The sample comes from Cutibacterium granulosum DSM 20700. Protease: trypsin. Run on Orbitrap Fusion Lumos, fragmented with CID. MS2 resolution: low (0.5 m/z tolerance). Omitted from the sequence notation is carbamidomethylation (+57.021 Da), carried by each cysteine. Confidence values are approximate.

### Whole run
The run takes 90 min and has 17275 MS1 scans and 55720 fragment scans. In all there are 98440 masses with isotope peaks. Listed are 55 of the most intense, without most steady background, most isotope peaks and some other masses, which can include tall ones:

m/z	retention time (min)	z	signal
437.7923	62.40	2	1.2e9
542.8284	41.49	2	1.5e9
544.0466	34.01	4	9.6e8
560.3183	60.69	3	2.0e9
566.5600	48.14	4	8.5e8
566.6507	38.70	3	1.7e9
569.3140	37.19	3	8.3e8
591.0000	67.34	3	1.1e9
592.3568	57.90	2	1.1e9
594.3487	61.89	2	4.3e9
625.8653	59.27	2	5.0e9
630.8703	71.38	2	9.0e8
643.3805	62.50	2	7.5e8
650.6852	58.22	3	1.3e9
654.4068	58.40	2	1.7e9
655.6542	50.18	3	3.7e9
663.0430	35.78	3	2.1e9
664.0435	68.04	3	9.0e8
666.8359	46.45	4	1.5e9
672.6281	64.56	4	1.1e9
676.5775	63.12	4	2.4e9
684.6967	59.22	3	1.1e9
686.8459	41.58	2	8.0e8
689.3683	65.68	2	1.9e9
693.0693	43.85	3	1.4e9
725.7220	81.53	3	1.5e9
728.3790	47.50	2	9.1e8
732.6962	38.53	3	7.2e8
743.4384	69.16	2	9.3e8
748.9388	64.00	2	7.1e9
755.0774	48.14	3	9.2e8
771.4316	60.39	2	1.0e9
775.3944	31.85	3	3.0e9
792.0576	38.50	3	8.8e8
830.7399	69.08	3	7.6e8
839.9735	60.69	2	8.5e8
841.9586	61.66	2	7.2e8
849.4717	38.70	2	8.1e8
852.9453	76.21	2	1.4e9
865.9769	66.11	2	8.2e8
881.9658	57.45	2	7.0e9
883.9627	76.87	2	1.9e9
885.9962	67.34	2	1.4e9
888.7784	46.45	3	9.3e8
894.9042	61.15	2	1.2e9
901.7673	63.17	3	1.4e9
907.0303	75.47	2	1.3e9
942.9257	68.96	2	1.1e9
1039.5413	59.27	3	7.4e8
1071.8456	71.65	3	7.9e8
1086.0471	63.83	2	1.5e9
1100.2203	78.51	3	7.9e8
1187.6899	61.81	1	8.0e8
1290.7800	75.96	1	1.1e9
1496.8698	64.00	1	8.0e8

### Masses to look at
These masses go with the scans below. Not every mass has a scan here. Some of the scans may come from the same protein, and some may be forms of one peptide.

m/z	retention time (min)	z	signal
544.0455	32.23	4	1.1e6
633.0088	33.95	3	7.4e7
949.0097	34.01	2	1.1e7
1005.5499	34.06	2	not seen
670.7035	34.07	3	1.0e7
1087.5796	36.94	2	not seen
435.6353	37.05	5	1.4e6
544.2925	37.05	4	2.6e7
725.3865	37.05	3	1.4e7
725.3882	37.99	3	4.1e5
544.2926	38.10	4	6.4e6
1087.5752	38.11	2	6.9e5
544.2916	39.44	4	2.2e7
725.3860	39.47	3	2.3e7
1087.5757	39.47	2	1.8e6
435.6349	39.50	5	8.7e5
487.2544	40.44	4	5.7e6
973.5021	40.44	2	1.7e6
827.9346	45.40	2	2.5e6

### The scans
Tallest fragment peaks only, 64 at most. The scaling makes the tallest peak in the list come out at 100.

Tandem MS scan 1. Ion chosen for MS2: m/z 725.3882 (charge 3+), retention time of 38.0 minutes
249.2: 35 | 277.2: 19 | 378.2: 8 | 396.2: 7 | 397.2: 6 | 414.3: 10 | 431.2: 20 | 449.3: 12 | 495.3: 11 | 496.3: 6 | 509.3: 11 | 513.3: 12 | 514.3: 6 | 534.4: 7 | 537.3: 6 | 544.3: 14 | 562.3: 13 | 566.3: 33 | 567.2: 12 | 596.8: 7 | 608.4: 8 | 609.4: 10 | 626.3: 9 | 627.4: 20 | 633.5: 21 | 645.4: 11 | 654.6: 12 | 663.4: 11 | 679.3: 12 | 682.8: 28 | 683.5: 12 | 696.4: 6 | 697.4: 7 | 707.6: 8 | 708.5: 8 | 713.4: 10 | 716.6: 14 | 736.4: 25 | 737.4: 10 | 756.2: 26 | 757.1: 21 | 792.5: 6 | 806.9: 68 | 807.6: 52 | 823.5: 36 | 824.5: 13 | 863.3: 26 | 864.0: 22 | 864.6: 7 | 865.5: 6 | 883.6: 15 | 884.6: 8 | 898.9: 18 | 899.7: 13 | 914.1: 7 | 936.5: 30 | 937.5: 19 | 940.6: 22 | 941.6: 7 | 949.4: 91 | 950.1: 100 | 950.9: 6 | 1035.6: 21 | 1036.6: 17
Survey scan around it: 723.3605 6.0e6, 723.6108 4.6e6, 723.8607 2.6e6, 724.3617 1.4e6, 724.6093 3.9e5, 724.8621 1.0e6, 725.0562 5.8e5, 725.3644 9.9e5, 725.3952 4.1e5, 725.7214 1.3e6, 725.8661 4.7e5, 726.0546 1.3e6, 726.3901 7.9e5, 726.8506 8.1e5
Peak labels: 537.3 [y5], 596.8 [y11²⁺], 654.6 [y12²⁺], 682.8 [y13²⁺], 806.9 [y15²⁺], 863.3 [y16²⁺], 898.9 [y17²⁺], 949.4 [y18²⁺], 633.5 [y18³⁺], 277.2 [b2], 378.2 [b3], 449.3 [b4], 562.3 [b5], 663.4 [b6], 431.2 [b4-H2O], 544.3 [b5-H2O], 792.5 [b7-H2O], 249.2 [a2], 534.4 [a5]
Rank 1: YITALTFGN[Deamidated]VHGAYKPGHVK (confidence 90%)

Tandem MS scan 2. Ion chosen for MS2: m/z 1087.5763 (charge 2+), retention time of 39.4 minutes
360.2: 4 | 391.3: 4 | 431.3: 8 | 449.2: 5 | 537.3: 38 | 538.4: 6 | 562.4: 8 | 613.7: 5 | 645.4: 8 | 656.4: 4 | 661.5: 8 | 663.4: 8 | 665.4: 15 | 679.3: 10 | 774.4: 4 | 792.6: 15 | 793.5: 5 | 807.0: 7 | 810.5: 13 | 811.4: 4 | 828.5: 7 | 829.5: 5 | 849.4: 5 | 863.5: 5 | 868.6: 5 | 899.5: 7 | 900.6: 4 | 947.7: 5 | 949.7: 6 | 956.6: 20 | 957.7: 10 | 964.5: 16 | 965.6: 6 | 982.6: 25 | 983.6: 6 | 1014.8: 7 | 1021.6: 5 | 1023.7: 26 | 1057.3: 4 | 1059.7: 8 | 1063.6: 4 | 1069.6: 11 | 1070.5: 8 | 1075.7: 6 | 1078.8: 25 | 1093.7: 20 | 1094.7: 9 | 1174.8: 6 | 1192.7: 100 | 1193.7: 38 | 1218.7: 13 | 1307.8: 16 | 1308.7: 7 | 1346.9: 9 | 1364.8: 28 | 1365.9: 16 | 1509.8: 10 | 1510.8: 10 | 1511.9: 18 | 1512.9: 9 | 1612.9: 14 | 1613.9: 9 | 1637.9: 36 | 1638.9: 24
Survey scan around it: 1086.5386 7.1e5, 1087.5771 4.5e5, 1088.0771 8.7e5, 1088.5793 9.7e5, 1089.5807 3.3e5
The same neutral mass as scan 1, at another charge. Recurring here: that scan's b4, b5, b6, y5, y15²⁺, y16²⁺ and y18²⁺.
Peak labels: 537.3 [y5], 665.4 [y6], 828.5 [y7], 899.5 [y8], 956.6 [y9], 1093.7 [y10], 1192.7 [y11], 1307.8 [y12], 1364.8 [y13], 1511.9 [y14], 1612.9 [y15], 807.0 [y15²⁺], 863.5 [y16²⁺], 949.7 [y18²⁺], 449.2 [b4], 562.4 [b5], 663.4 [b6], 810.5 [b7], 982.6 [b9], 1218.7 [b11], 1509.8 [b14], 1637.9 [b15], 1075.7 [y10-H2O], 1174.8 [y11-H2O], 360.2 [b3-H2O], 431.3 [b4-H2O], 645.4 [b6-H2O], 792.6 [b7-H2O], 849.4 [b8-H2O], 964.5 [b9-H2O], 1063.6 [b10-H2O], 1078.8 [p-H2O²⁺], 538.4 [y5+i], 811.4 [b7+i], 829.5 [y7+i], 900.6 [y8+i], 957.7 [y9+i], 983.6 [b9+i], 1094.7 [y10+i], 1193.7 [y11+i], 1308.7 [y12+i], 1365.9 [y13+i], 1510.8 [b14+i], 1512.9 [y14+i], 1613.9 [y15+i], 1638.9 [b15+i]
Rank 1: YITALTFGN[Deamidated]VHGAYKPGHVK (confidence 99%)

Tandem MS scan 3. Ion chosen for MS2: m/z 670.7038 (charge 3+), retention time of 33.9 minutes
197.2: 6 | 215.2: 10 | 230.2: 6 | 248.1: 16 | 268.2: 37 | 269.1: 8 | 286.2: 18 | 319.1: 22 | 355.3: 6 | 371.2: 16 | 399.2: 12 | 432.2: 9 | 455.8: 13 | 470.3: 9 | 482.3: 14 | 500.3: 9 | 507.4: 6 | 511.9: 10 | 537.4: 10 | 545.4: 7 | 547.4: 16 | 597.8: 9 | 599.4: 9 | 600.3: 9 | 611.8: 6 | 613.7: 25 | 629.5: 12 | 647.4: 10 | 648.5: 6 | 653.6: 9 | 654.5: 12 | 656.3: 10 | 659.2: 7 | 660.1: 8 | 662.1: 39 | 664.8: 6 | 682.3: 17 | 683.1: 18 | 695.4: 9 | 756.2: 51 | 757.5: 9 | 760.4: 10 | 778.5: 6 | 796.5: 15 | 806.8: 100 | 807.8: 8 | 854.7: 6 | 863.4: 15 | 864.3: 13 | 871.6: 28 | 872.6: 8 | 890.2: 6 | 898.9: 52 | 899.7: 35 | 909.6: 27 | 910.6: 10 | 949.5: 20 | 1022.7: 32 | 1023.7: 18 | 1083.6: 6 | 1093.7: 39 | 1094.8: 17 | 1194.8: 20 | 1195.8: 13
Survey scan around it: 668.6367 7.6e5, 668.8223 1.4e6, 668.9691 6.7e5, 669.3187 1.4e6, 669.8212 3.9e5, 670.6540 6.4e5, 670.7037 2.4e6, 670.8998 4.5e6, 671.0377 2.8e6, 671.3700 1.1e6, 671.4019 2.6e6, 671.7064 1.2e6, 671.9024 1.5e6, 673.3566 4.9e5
Against scan 2, this peptide measures about 164.05 Da lighter. The peaks in common include that scan's y5, y10, y15²⁺, y16²⁺ and y18²⁺.
Peak labels: 537.4 [y5], 1093.7 [y10], 682.3 [y13²⁺], 756.2 [y14²⁺], 806.8 [y15²⁺], 863.4 [y16²⁺], 898.9 [y17²⁺], 949.5 [y18²⁺], 215.2 [b2], 286.2 [b3], 399.2 [b4], 500.3 [b5], 647.4 [b6], 197.2 [b2-H2O], 268.2 [b3-H2O], 482.3 [b5-H2O], 629.5 [b6-H2O], 547.4 [y10²⁺ or b11-H2O²⁺], 1094.8 [y10+i]
Rank 1: ITALTFGNVHGAYKPGHVK (confidence 99%)

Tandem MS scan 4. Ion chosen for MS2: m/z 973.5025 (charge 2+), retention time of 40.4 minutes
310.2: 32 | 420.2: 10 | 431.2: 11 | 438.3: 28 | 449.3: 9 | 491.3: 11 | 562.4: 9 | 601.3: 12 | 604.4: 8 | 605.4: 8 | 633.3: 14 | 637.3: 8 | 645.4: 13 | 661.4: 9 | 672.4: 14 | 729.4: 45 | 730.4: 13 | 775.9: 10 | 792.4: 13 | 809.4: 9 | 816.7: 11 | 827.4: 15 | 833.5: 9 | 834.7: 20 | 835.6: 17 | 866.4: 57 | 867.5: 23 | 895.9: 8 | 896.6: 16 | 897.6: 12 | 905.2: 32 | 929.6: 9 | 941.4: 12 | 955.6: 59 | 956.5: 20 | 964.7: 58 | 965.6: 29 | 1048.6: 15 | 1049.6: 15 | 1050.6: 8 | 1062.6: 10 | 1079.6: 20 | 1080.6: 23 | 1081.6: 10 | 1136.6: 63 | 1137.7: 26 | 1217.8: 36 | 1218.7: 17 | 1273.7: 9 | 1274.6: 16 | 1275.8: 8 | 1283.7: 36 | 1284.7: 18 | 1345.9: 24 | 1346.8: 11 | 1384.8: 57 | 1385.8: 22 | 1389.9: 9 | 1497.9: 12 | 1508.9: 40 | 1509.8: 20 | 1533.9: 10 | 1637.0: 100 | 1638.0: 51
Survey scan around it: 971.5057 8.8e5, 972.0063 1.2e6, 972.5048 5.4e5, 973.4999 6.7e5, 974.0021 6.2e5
Against scan 2, the neutral mass is about 228.15 Da lighter. The peaks in common include that scan's b4 and b5. Moved by the same mass: scan 2's y12 to 1079.6 (y10 here), y13 to 1136.6 (y11 here), y14 to 1283.7 (y12 here), y15 to 1384.8 (y13 here).
Peak labels: 310.2 [y3], 438.3 [y4], 601.3 [y5], 672.4 [y6], 729.4 [y7], 866.4 [y8], 965.6 [y9], 1079.6 [y10], 1136.6 [y11], 1283.7 [y12], 1384.8 [y13], 1497.9 [y14], 449.3 [b4], 562.4 [b5], 867.5 [b8], 1080.6 [b10], 1217.8 [b11], 1274.6 [b12], 1345.9 [b13], 1508.9 [b14], 1637.0 [b15], 431.2 [b4-H2O], 645.4 [b6-H2O], 792.4 [b7-H2O], 1062.6 [y10-NH3 or b10-H2O], 964.7 [p-H2O²⁺], 730.4 [y7+i], 1081.6 [b10+i], 1137.7 [y11+i], 1218.7 [b11+i], 1275.8 [b12+i], 1284.7 [y12+i], 1346.8 [b13+i], 1385.8 [y13+i], 1509.8 [b14+i], 1638.0 [b15+i]
Rank 1: YITALTFGNVHGAYKPGH (confidence 99%)

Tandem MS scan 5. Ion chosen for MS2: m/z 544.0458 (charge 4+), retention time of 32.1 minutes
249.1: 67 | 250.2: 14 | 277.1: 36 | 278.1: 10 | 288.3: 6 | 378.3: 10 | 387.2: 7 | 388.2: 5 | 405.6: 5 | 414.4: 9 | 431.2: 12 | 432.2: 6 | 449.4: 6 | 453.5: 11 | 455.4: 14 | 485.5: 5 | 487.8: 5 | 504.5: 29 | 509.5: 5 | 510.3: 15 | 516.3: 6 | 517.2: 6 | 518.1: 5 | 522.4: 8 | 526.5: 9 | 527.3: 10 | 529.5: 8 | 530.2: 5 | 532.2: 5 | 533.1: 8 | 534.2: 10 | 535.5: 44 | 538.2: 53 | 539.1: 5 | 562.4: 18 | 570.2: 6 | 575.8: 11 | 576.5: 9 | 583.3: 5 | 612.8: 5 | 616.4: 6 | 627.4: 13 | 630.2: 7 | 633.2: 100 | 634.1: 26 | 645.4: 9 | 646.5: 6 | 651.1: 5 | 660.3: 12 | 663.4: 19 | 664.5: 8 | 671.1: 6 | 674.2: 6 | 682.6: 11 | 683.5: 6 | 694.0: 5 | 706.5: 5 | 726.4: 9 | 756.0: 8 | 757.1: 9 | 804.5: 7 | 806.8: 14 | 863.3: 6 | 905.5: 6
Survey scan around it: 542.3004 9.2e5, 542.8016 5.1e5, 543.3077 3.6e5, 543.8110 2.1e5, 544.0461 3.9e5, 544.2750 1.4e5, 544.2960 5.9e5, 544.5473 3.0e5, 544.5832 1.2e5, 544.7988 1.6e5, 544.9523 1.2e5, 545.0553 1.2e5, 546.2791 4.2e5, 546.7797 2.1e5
Against scan 2, the neutral mass is about 0.98 Da lighter. Recurring here: scan 2's b4, b5, b6 and y15²⁺.
Peak labels: 682.6 [y13²⁺], 455.4 [y13³⁺], 756.0 [y14²⁺], 504.5 [y14³⁺], 806.8 [y15²⁺], 538.2 [y15³⁺], 575.8 [y16³⁺], 633.2 [y18³⁺], 277.1 [b2], 378.3 [b3], 449.4 [b4], 562.4 [b5], 663.4 [b6], 431.2 [b4-H2O], 249.1 [a2], 645.4 [b6-H2O or y12-NH3²⁺], 664.5 [b6+i]
Rank 1: YITALTFGNVHGAYKPGHVK (confidence 90%)

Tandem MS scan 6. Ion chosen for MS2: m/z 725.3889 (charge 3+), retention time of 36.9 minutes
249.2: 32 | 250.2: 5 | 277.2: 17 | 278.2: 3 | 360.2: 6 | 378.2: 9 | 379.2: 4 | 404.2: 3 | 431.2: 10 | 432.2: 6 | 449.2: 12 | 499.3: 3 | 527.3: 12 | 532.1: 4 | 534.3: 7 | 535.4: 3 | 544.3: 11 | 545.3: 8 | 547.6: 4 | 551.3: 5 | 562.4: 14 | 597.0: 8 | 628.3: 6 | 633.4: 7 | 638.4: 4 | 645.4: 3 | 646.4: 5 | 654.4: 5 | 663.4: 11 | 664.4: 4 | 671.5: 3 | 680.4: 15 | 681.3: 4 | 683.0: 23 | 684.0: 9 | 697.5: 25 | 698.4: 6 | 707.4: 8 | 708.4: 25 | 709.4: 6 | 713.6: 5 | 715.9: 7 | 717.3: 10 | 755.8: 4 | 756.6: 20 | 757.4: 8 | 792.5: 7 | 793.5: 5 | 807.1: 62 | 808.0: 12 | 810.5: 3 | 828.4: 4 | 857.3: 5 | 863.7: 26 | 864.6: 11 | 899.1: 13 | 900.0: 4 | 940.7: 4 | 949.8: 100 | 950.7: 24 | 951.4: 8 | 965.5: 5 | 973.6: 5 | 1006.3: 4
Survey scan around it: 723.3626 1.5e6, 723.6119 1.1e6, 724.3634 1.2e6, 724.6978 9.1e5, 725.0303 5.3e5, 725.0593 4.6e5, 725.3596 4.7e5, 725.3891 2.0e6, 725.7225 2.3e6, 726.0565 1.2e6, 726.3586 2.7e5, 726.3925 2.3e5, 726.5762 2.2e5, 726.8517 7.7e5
The same precursor as scan 1. The peaks in common include that scan's b6, y11²⁺, y12²⁺, y13²⁺, y15²⁺, y16²⁺, y17²⁺ and y18²⁺.
Peak labels: 828.4 [y7], 597.0 [y11²⁺], 654.4 [y12²⁺], 683.0 [y13²⁺], 756.6 [y14²⁺], 807.1 [y15²⁺], 863.7 [y16²⁺], 899.1 [y17²⁺], 949.8 [y18²⁺], 277.2 [b2], 378.2 [b3], 449.2 [b4], 562.4 [b5], 663.4 [b6], 638.4 [b12²⁺], 360.2 [b3-H2O], 431.2 [b4-H2O], 544.3 [b5-H2O], 792.5 [b7-H2O], 249.2 [a2], 534.3 [a5], 664.4 [b6+i]
Rank 1: YITALTFGN[Deamidated]VHGAYKPGHVK (confidence 90%)

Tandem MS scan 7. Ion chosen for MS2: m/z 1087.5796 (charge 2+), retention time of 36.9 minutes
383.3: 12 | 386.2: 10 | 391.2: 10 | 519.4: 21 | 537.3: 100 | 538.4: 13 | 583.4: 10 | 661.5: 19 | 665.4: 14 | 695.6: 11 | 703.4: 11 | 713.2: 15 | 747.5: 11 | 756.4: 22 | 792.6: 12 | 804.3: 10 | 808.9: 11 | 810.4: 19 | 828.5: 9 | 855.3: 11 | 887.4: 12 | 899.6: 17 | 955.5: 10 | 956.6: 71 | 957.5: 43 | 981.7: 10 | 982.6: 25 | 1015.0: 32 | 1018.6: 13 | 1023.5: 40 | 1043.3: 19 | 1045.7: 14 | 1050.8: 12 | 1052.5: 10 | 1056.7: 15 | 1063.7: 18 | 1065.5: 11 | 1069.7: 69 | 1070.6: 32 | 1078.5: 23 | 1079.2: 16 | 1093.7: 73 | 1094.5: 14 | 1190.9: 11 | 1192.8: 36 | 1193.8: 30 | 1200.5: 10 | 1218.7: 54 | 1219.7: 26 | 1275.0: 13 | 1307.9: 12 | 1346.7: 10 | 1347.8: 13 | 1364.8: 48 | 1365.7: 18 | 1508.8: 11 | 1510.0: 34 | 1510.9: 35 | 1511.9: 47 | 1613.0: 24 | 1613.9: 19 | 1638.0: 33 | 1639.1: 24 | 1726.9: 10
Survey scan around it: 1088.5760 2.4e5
The same precursor as scan 2, but 2 min earlier. The peaks in common include scan 2's y7, y8, y9, y10, y11, y13, y14 and y15.
Peak labels: 383.3 [y3], 537.3 [y5], 665.4 [y6], 828.5 [y7], 899.6 [y8], 956.6 [y9], 1093.7 [y10], 1192.8 [y11], 1364.8 [y13], 1511.9 [y14], 756.4 [y14²⁺], 1613.0 [y15], 810.4 [b7], 982.6 [b9], 1218.7 [b11], 1346.7 [b13], 1510.0 [b14], 1638.0 [b15], 519.4 [y5-H2O], 1347.8 [y13-NH3], 792.6 [b7-H2O], 1063.7 [b10-H2O], 1078.5 [p-H2O²⁺], 538.4 [y5+i], 957.5 [y9+i], 1094.5 [y10+i], 1193.8 [y11+i], 1219.7 [b11+i], 1365.7 [y13+i], 1510.9 [b14+i], 1613.9 [y15+i], 1639.1 [b15+i]
Rank 1: YITALTFGN[Deamidated]VHGAYKPGHVK (confidence 98%)

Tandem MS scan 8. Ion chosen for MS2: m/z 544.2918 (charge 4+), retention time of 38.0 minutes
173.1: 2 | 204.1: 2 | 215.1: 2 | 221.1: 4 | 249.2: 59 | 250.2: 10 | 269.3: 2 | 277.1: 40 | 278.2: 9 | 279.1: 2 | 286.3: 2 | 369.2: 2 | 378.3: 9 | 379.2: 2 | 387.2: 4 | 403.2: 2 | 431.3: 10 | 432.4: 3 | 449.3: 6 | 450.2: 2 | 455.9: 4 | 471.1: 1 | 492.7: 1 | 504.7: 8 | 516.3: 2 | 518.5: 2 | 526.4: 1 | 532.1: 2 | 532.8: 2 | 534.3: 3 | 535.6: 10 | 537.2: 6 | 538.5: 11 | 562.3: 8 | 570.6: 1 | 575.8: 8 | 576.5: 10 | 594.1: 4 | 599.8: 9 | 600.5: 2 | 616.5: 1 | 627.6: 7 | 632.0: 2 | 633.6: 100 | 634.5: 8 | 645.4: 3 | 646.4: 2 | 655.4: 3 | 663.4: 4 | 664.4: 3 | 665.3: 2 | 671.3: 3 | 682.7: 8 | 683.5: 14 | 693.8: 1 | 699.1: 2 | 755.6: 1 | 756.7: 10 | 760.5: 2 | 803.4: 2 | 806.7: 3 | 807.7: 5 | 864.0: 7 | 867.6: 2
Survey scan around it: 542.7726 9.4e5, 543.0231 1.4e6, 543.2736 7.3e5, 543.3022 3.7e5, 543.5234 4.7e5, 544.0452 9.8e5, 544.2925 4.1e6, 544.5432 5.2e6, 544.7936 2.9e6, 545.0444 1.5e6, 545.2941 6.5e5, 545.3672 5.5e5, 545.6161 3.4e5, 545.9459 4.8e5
The same neutral mass as scan 2, in a different charge state. Recurring here: that scan's b4, b5, b6 and y5.
Peak labels: 537.2 [y5], 756.7 [y14²⁺], 504.7 [y14³⁺], 599.8 [y17³⁺], 633.6 [y18³⁺], 277.1 [b2], 378.3 [b3], 449.3 [b4], 562.3 [b5], 663.4 [b6], 431.3 [b4-H2O], 249.2 [a2], 538.5 [y15³⁺ or y10-H2O²⁺], 379.2 [b3+i], 432.4 [b4-H2O+i], 450.2 [b4+i]
Rank 1: YITALTFGN[Deamidated]VHGAYKPGHVK (confidence 90%)

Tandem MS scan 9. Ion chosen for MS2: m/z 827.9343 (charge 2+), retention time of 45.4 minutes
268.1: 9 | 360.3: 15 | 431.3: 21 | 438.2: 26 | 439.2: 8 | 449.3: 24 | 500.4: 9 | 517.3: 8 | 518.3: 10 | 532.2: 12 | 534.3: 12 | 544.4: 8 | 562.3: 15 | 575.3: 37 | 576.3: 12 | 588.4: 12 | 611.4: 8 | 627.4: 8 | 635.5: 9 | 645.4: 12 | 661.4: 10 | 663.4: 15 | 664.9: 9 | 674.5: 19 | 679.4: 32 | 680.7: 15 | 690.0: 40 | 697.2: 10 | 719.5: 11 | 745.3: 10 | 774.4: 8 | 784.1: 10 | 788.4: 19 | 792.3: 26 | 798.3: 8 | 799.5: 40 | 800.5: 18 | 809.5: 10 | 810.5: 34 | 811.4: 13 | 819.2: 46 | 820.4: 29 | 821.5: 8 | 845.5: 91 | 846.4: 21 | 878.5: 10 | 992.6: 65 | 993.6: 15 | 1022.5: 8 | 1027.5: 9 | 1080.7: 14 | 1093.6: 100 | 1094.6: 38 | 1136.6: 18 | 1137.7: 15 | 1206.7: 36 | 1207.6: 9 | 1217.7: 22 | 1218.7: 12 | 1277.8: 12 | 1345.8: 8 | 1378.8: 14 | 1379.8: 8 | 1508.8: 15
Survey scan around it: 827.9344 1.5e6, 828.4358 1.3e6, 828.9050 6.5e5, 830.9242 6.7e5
Compared with scan 4, the neutral mass is about 291.14 Da lighter. Recurring here: that scan's b4, b5, b10, b11, b13 and b14. Moved by the same mass: that scan's y7 to 438.2 (y4 here), y8 to 575.3 (y5 here), y9 to 674.5 (y6 here), y10 to 788.4 (y7 here), y11 to 845.5 (y8 here).
Peak labels: 438.2 [y4], 575.3 [y5], 674.5 [y6], 788.4 [y7], 845.5 [y8], 992.6 [y9], 1093.6 [y10], 1206.7 [y11], 1277.8 [y12], 1378.8 [y13], 690.0 [y13²⁺], 449.3 [b4], 562.3 [b5], 663.4 [b6], 810.5 [b7], 1080.7 [b10], 1217.7 [b11], 1345.8 [b13], 1508.8 [b14], 360.3 [b3-H2O], 431.3 [b4-H2O], 544.4 [b5-H2O], 645.4 [b6-H2O], 534.3 [a5], 635.5 [a6], 819.2 [p-H2O²⁺], 439.2 [y4+i], 576.3 [y5+i], 811.4 [b7+i], 846.4 [y8+i], 993.6 [y9+i], 1094.6 [y10+i], 1207.6 [y11+i], 1218.7 [b11+i], 1379.8 [y13+i]
Rank 1: YITALTFGNVHGAYK (confidence 99%)

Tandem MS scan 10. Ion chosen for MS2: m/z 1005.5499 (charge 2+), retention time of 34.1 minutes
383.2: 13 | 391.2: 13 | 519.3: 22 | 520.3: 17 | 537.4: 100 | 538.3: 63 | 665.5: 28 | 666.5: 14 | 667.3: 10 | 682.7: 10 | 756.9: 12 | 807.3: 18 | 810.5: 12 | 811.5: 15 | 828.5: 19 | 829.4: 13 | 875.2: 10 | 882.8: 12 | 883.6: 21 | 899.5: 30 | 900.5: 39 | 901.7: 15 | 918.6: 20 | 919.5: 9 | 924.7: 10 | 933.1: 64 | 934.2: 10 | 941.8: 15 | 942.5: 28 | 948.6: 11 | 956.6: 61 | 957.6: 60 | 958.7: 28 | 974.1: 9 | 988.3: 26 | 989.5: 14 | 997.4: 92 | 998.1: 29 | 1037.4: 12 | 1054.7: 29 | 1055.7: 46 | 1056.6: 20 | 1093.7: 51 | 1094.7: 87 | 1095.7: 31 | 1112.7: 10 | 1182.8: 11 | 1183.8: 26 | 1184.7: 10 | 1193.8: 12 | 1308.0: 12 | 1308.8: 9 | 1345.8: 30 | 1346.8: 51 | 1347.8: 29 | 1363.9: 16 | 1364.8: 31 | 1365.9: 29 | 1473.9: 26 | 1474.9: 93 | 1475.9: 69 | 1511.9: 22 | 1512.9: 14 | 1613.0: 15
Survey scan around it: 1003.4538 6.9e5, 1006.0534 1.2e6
Against scan 2, the neutral mass is about 164.05 Da lighter. Shared peaks include that scan's y5, y6, y7, y8, y9 and y10. Moved by the same mass: scan 2's b11 to 1054.7 (b10 here), b14 to 1345.8 (b13 here), b15 to 1473.9 (b14 here).
Peak labels: 383.2 [y3], 537.4 [y5], 665.5 [y6], 828.5 [y7], 899.5 [y8], 956.6 [y9], 1093.7 [y10], 1363.9 [y13], 1054.7 [b10], 1182.8 [b12], 1345.8 [b13], 1473.9 [b14], 519.3 [y5-H2O], 810.5 [y7-H2O], 811.5 [y7-NH3], 1346.8 [y13-NH3], 900.5 [b9-NH3], 997.4 [p-NH3²⁺], 666.5 [y6+i], 829.4 [y7+i], 901.7 [b9-NH3+i], 1347.8 [y13-NH3+i]
Rank 1: ITALTFGNVHGAYKPGHVK (confidence 99%)

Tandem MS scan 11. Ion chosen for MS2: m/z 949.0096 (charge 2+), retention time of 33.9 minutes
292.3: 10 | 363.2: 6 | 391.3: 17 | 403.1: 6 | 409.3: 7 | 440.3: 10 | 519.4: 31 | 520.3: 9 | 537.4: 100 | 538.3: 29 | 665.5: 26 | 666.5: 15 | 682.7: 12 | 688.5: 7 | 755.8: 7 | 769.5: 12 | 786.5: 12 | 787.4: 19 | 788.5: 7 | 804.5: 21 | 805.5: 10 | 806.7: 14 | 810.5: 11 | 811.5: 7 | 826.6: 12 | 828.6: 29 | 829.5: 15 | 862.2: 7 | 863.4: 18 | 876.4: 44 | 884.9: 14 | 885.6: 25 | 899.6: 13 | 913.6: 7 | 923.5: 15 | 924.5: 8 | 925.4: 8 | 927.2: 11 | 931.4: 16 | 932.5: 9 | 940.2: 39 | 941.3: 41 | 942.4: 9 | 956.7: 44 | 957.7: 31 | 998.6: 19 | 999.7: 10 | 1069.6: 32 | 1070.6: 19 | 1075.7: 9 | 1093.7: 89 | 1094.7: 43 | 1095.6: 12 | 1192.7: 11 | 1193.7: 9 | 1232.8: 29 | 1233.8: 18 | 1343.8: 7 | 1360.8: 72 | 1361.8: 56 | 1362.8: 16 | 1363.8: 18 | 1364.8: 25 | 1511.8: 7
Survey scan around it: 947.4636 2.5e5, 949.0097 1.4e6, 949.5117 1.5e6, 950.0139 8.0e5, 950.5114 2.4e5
Relative to scan 10, the neutral mass is about 113.08 Da lighter. The peaks in common include scan 10's y5, y6, y7, y8, y9, y10 and y13. Moved by the same mass: that scan's b12 to 1069.6 (b11 here), b13 to 1232.8 (b12 here), b14 to 1360.8 (b13 here).
Peak labels: 440.3 [y4], 537.4 [y5], 665.5 [y6], 828.6 [y7], 899.6 [y8], 956.7 [y9], 1093.7 [y10], 1192.7 [y11], 1363.8 [y13], 682.7 [y13²⁺], 755.8 [y14²⁺], 806.7 [y15²⁺], 804.5 [b8], 998.6 [b10], 1069.6 [b11], 1232.8 [b12], 1360.8 [b13], 826.6 [b16²⁺], 876.4 [b17²⁺], 519.4 [y5-H2O], 810.5 [y7-H2O], 1075.7 [y10-H2O], 688.5 [b7-NH3], 786.5 [b8-H2O], 787.4 [b8-NH3], 923.5 [b9-H2O], 1343.8 [b13-NH3], 913.6 [a9], 940.2 [p-H2O²⁺], 538.3 [y5+i], 788.5 [b8-NH3+i], 805.5 [b8+i], 829.5 [y7+i], 957.7 [y9+i], 999.7 [b10+i], 1070.6 [b11+i], 1094.7 [y10+i], 1193.7 [y11+i], 1233.8 [b12+i], 1361.8 [b13+i]
Rank 1: TALTFGNVHGAYKPGHVK (confidence 99%)

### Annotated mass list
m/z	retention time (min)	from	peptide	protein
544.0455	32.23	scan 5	YITALTFGNVHGAYKPGHVK	Fructose-bisphosphate aldolase (U1GFN0)
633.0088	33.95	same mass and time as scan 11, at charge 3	TALTFGNVHGAYKPGHVK	Fructose-bisphosphate aldolase (U1GFN0)
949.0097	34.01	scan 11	TALTFGNVHGAYKPGHVK	Fructose-bisphosphate aldolase (U1GFN0)
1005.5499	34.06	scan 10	ITALTFGNVHGAYKPGHVK	Fructose-bisphosphate aldolase (U1GFN0)
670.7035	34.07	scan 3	ITALTFGNVHGAYKPGHVK	Fructose-bisphosphate aldolase (U1GFN0)
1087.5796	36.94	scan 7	YITALTFGN[Deamidated]VHGAYKPGHVK	Fructose-bisphosphate aldolase (U1GFN0)
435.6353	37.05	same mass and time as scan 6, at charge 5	YITALTFGN[Deamidated]VHGAYKPGHVK	Fructose-bisphosphate aldolase (U1GFN0)
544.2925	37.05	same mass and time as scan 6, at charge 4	YITALTFGN[Deamidated]VHGAYKPGHVK	Fructose-bisphosphate aldolase (U1GFN0)
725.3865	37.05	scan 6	YITALTFGN[Deamidated]VHGAYKPGHVK	Fructose-bisphosphate aldolase (U1GFN0)
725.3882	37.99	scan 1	YITALTFGN[Deamidated]VHGAYKPGHVK	Fructose-bisphosphate aldolase (U1GFN0)
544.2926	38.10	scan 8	YITALTFGN[Deamidated]VHGAYKPGHVK	Fructose-bisphosphate aldolase (U1GFN0)
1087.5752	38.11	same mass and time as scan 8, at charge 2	YITALTFGN[Deamidated]VHGAYKPGHVK	Fructose-bisphosphate aldolase (U1GFN0)
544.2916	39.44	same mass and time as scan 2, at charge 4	YITALTFGN[Deamidated]VHGAYKPGHVK	Fructose-bisphosphate aldolase (U1GFN0)
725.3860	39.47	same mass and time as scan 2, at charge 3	YITALTFGN[Deamidated]VHGAYKPGHVK	Fructose-bisphosphate aldolase (U1GFN0)
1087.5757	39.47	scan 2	YITALTFGN[Deamidated]VHGAYKPGHVK	Fructose-bisphosphate aldolase (U1GFN0)
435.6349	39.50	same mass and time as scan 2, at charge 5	YITALTFGN[Deamidated]VHGAYKPGHVK	Fructose-bisphosphate aldolase (U1GFN0)
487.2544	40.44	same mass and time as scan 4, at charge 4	YITALTFGNVHGAYKPGH	Fructose-bisphosphate aldolase (U1GFN0)
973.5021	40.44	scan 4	YITALTFGNVHGAYKPGH	Fructose-bisphosphate aldolase (U1GFN0)
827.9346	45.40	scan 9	YITALTFGNVHGAYK	Fructose-bisphosphate aldolase (U1GFN0)

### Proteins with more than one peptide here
- Scans 1, 2, 3, 4, 5, 6, 7, 8, 9, 10 and 11: 5 peptides of Fructose-bisphosphate aldolase (H641_04568, U1GFN0). These scans cover residues 202-221 of its 341 residues.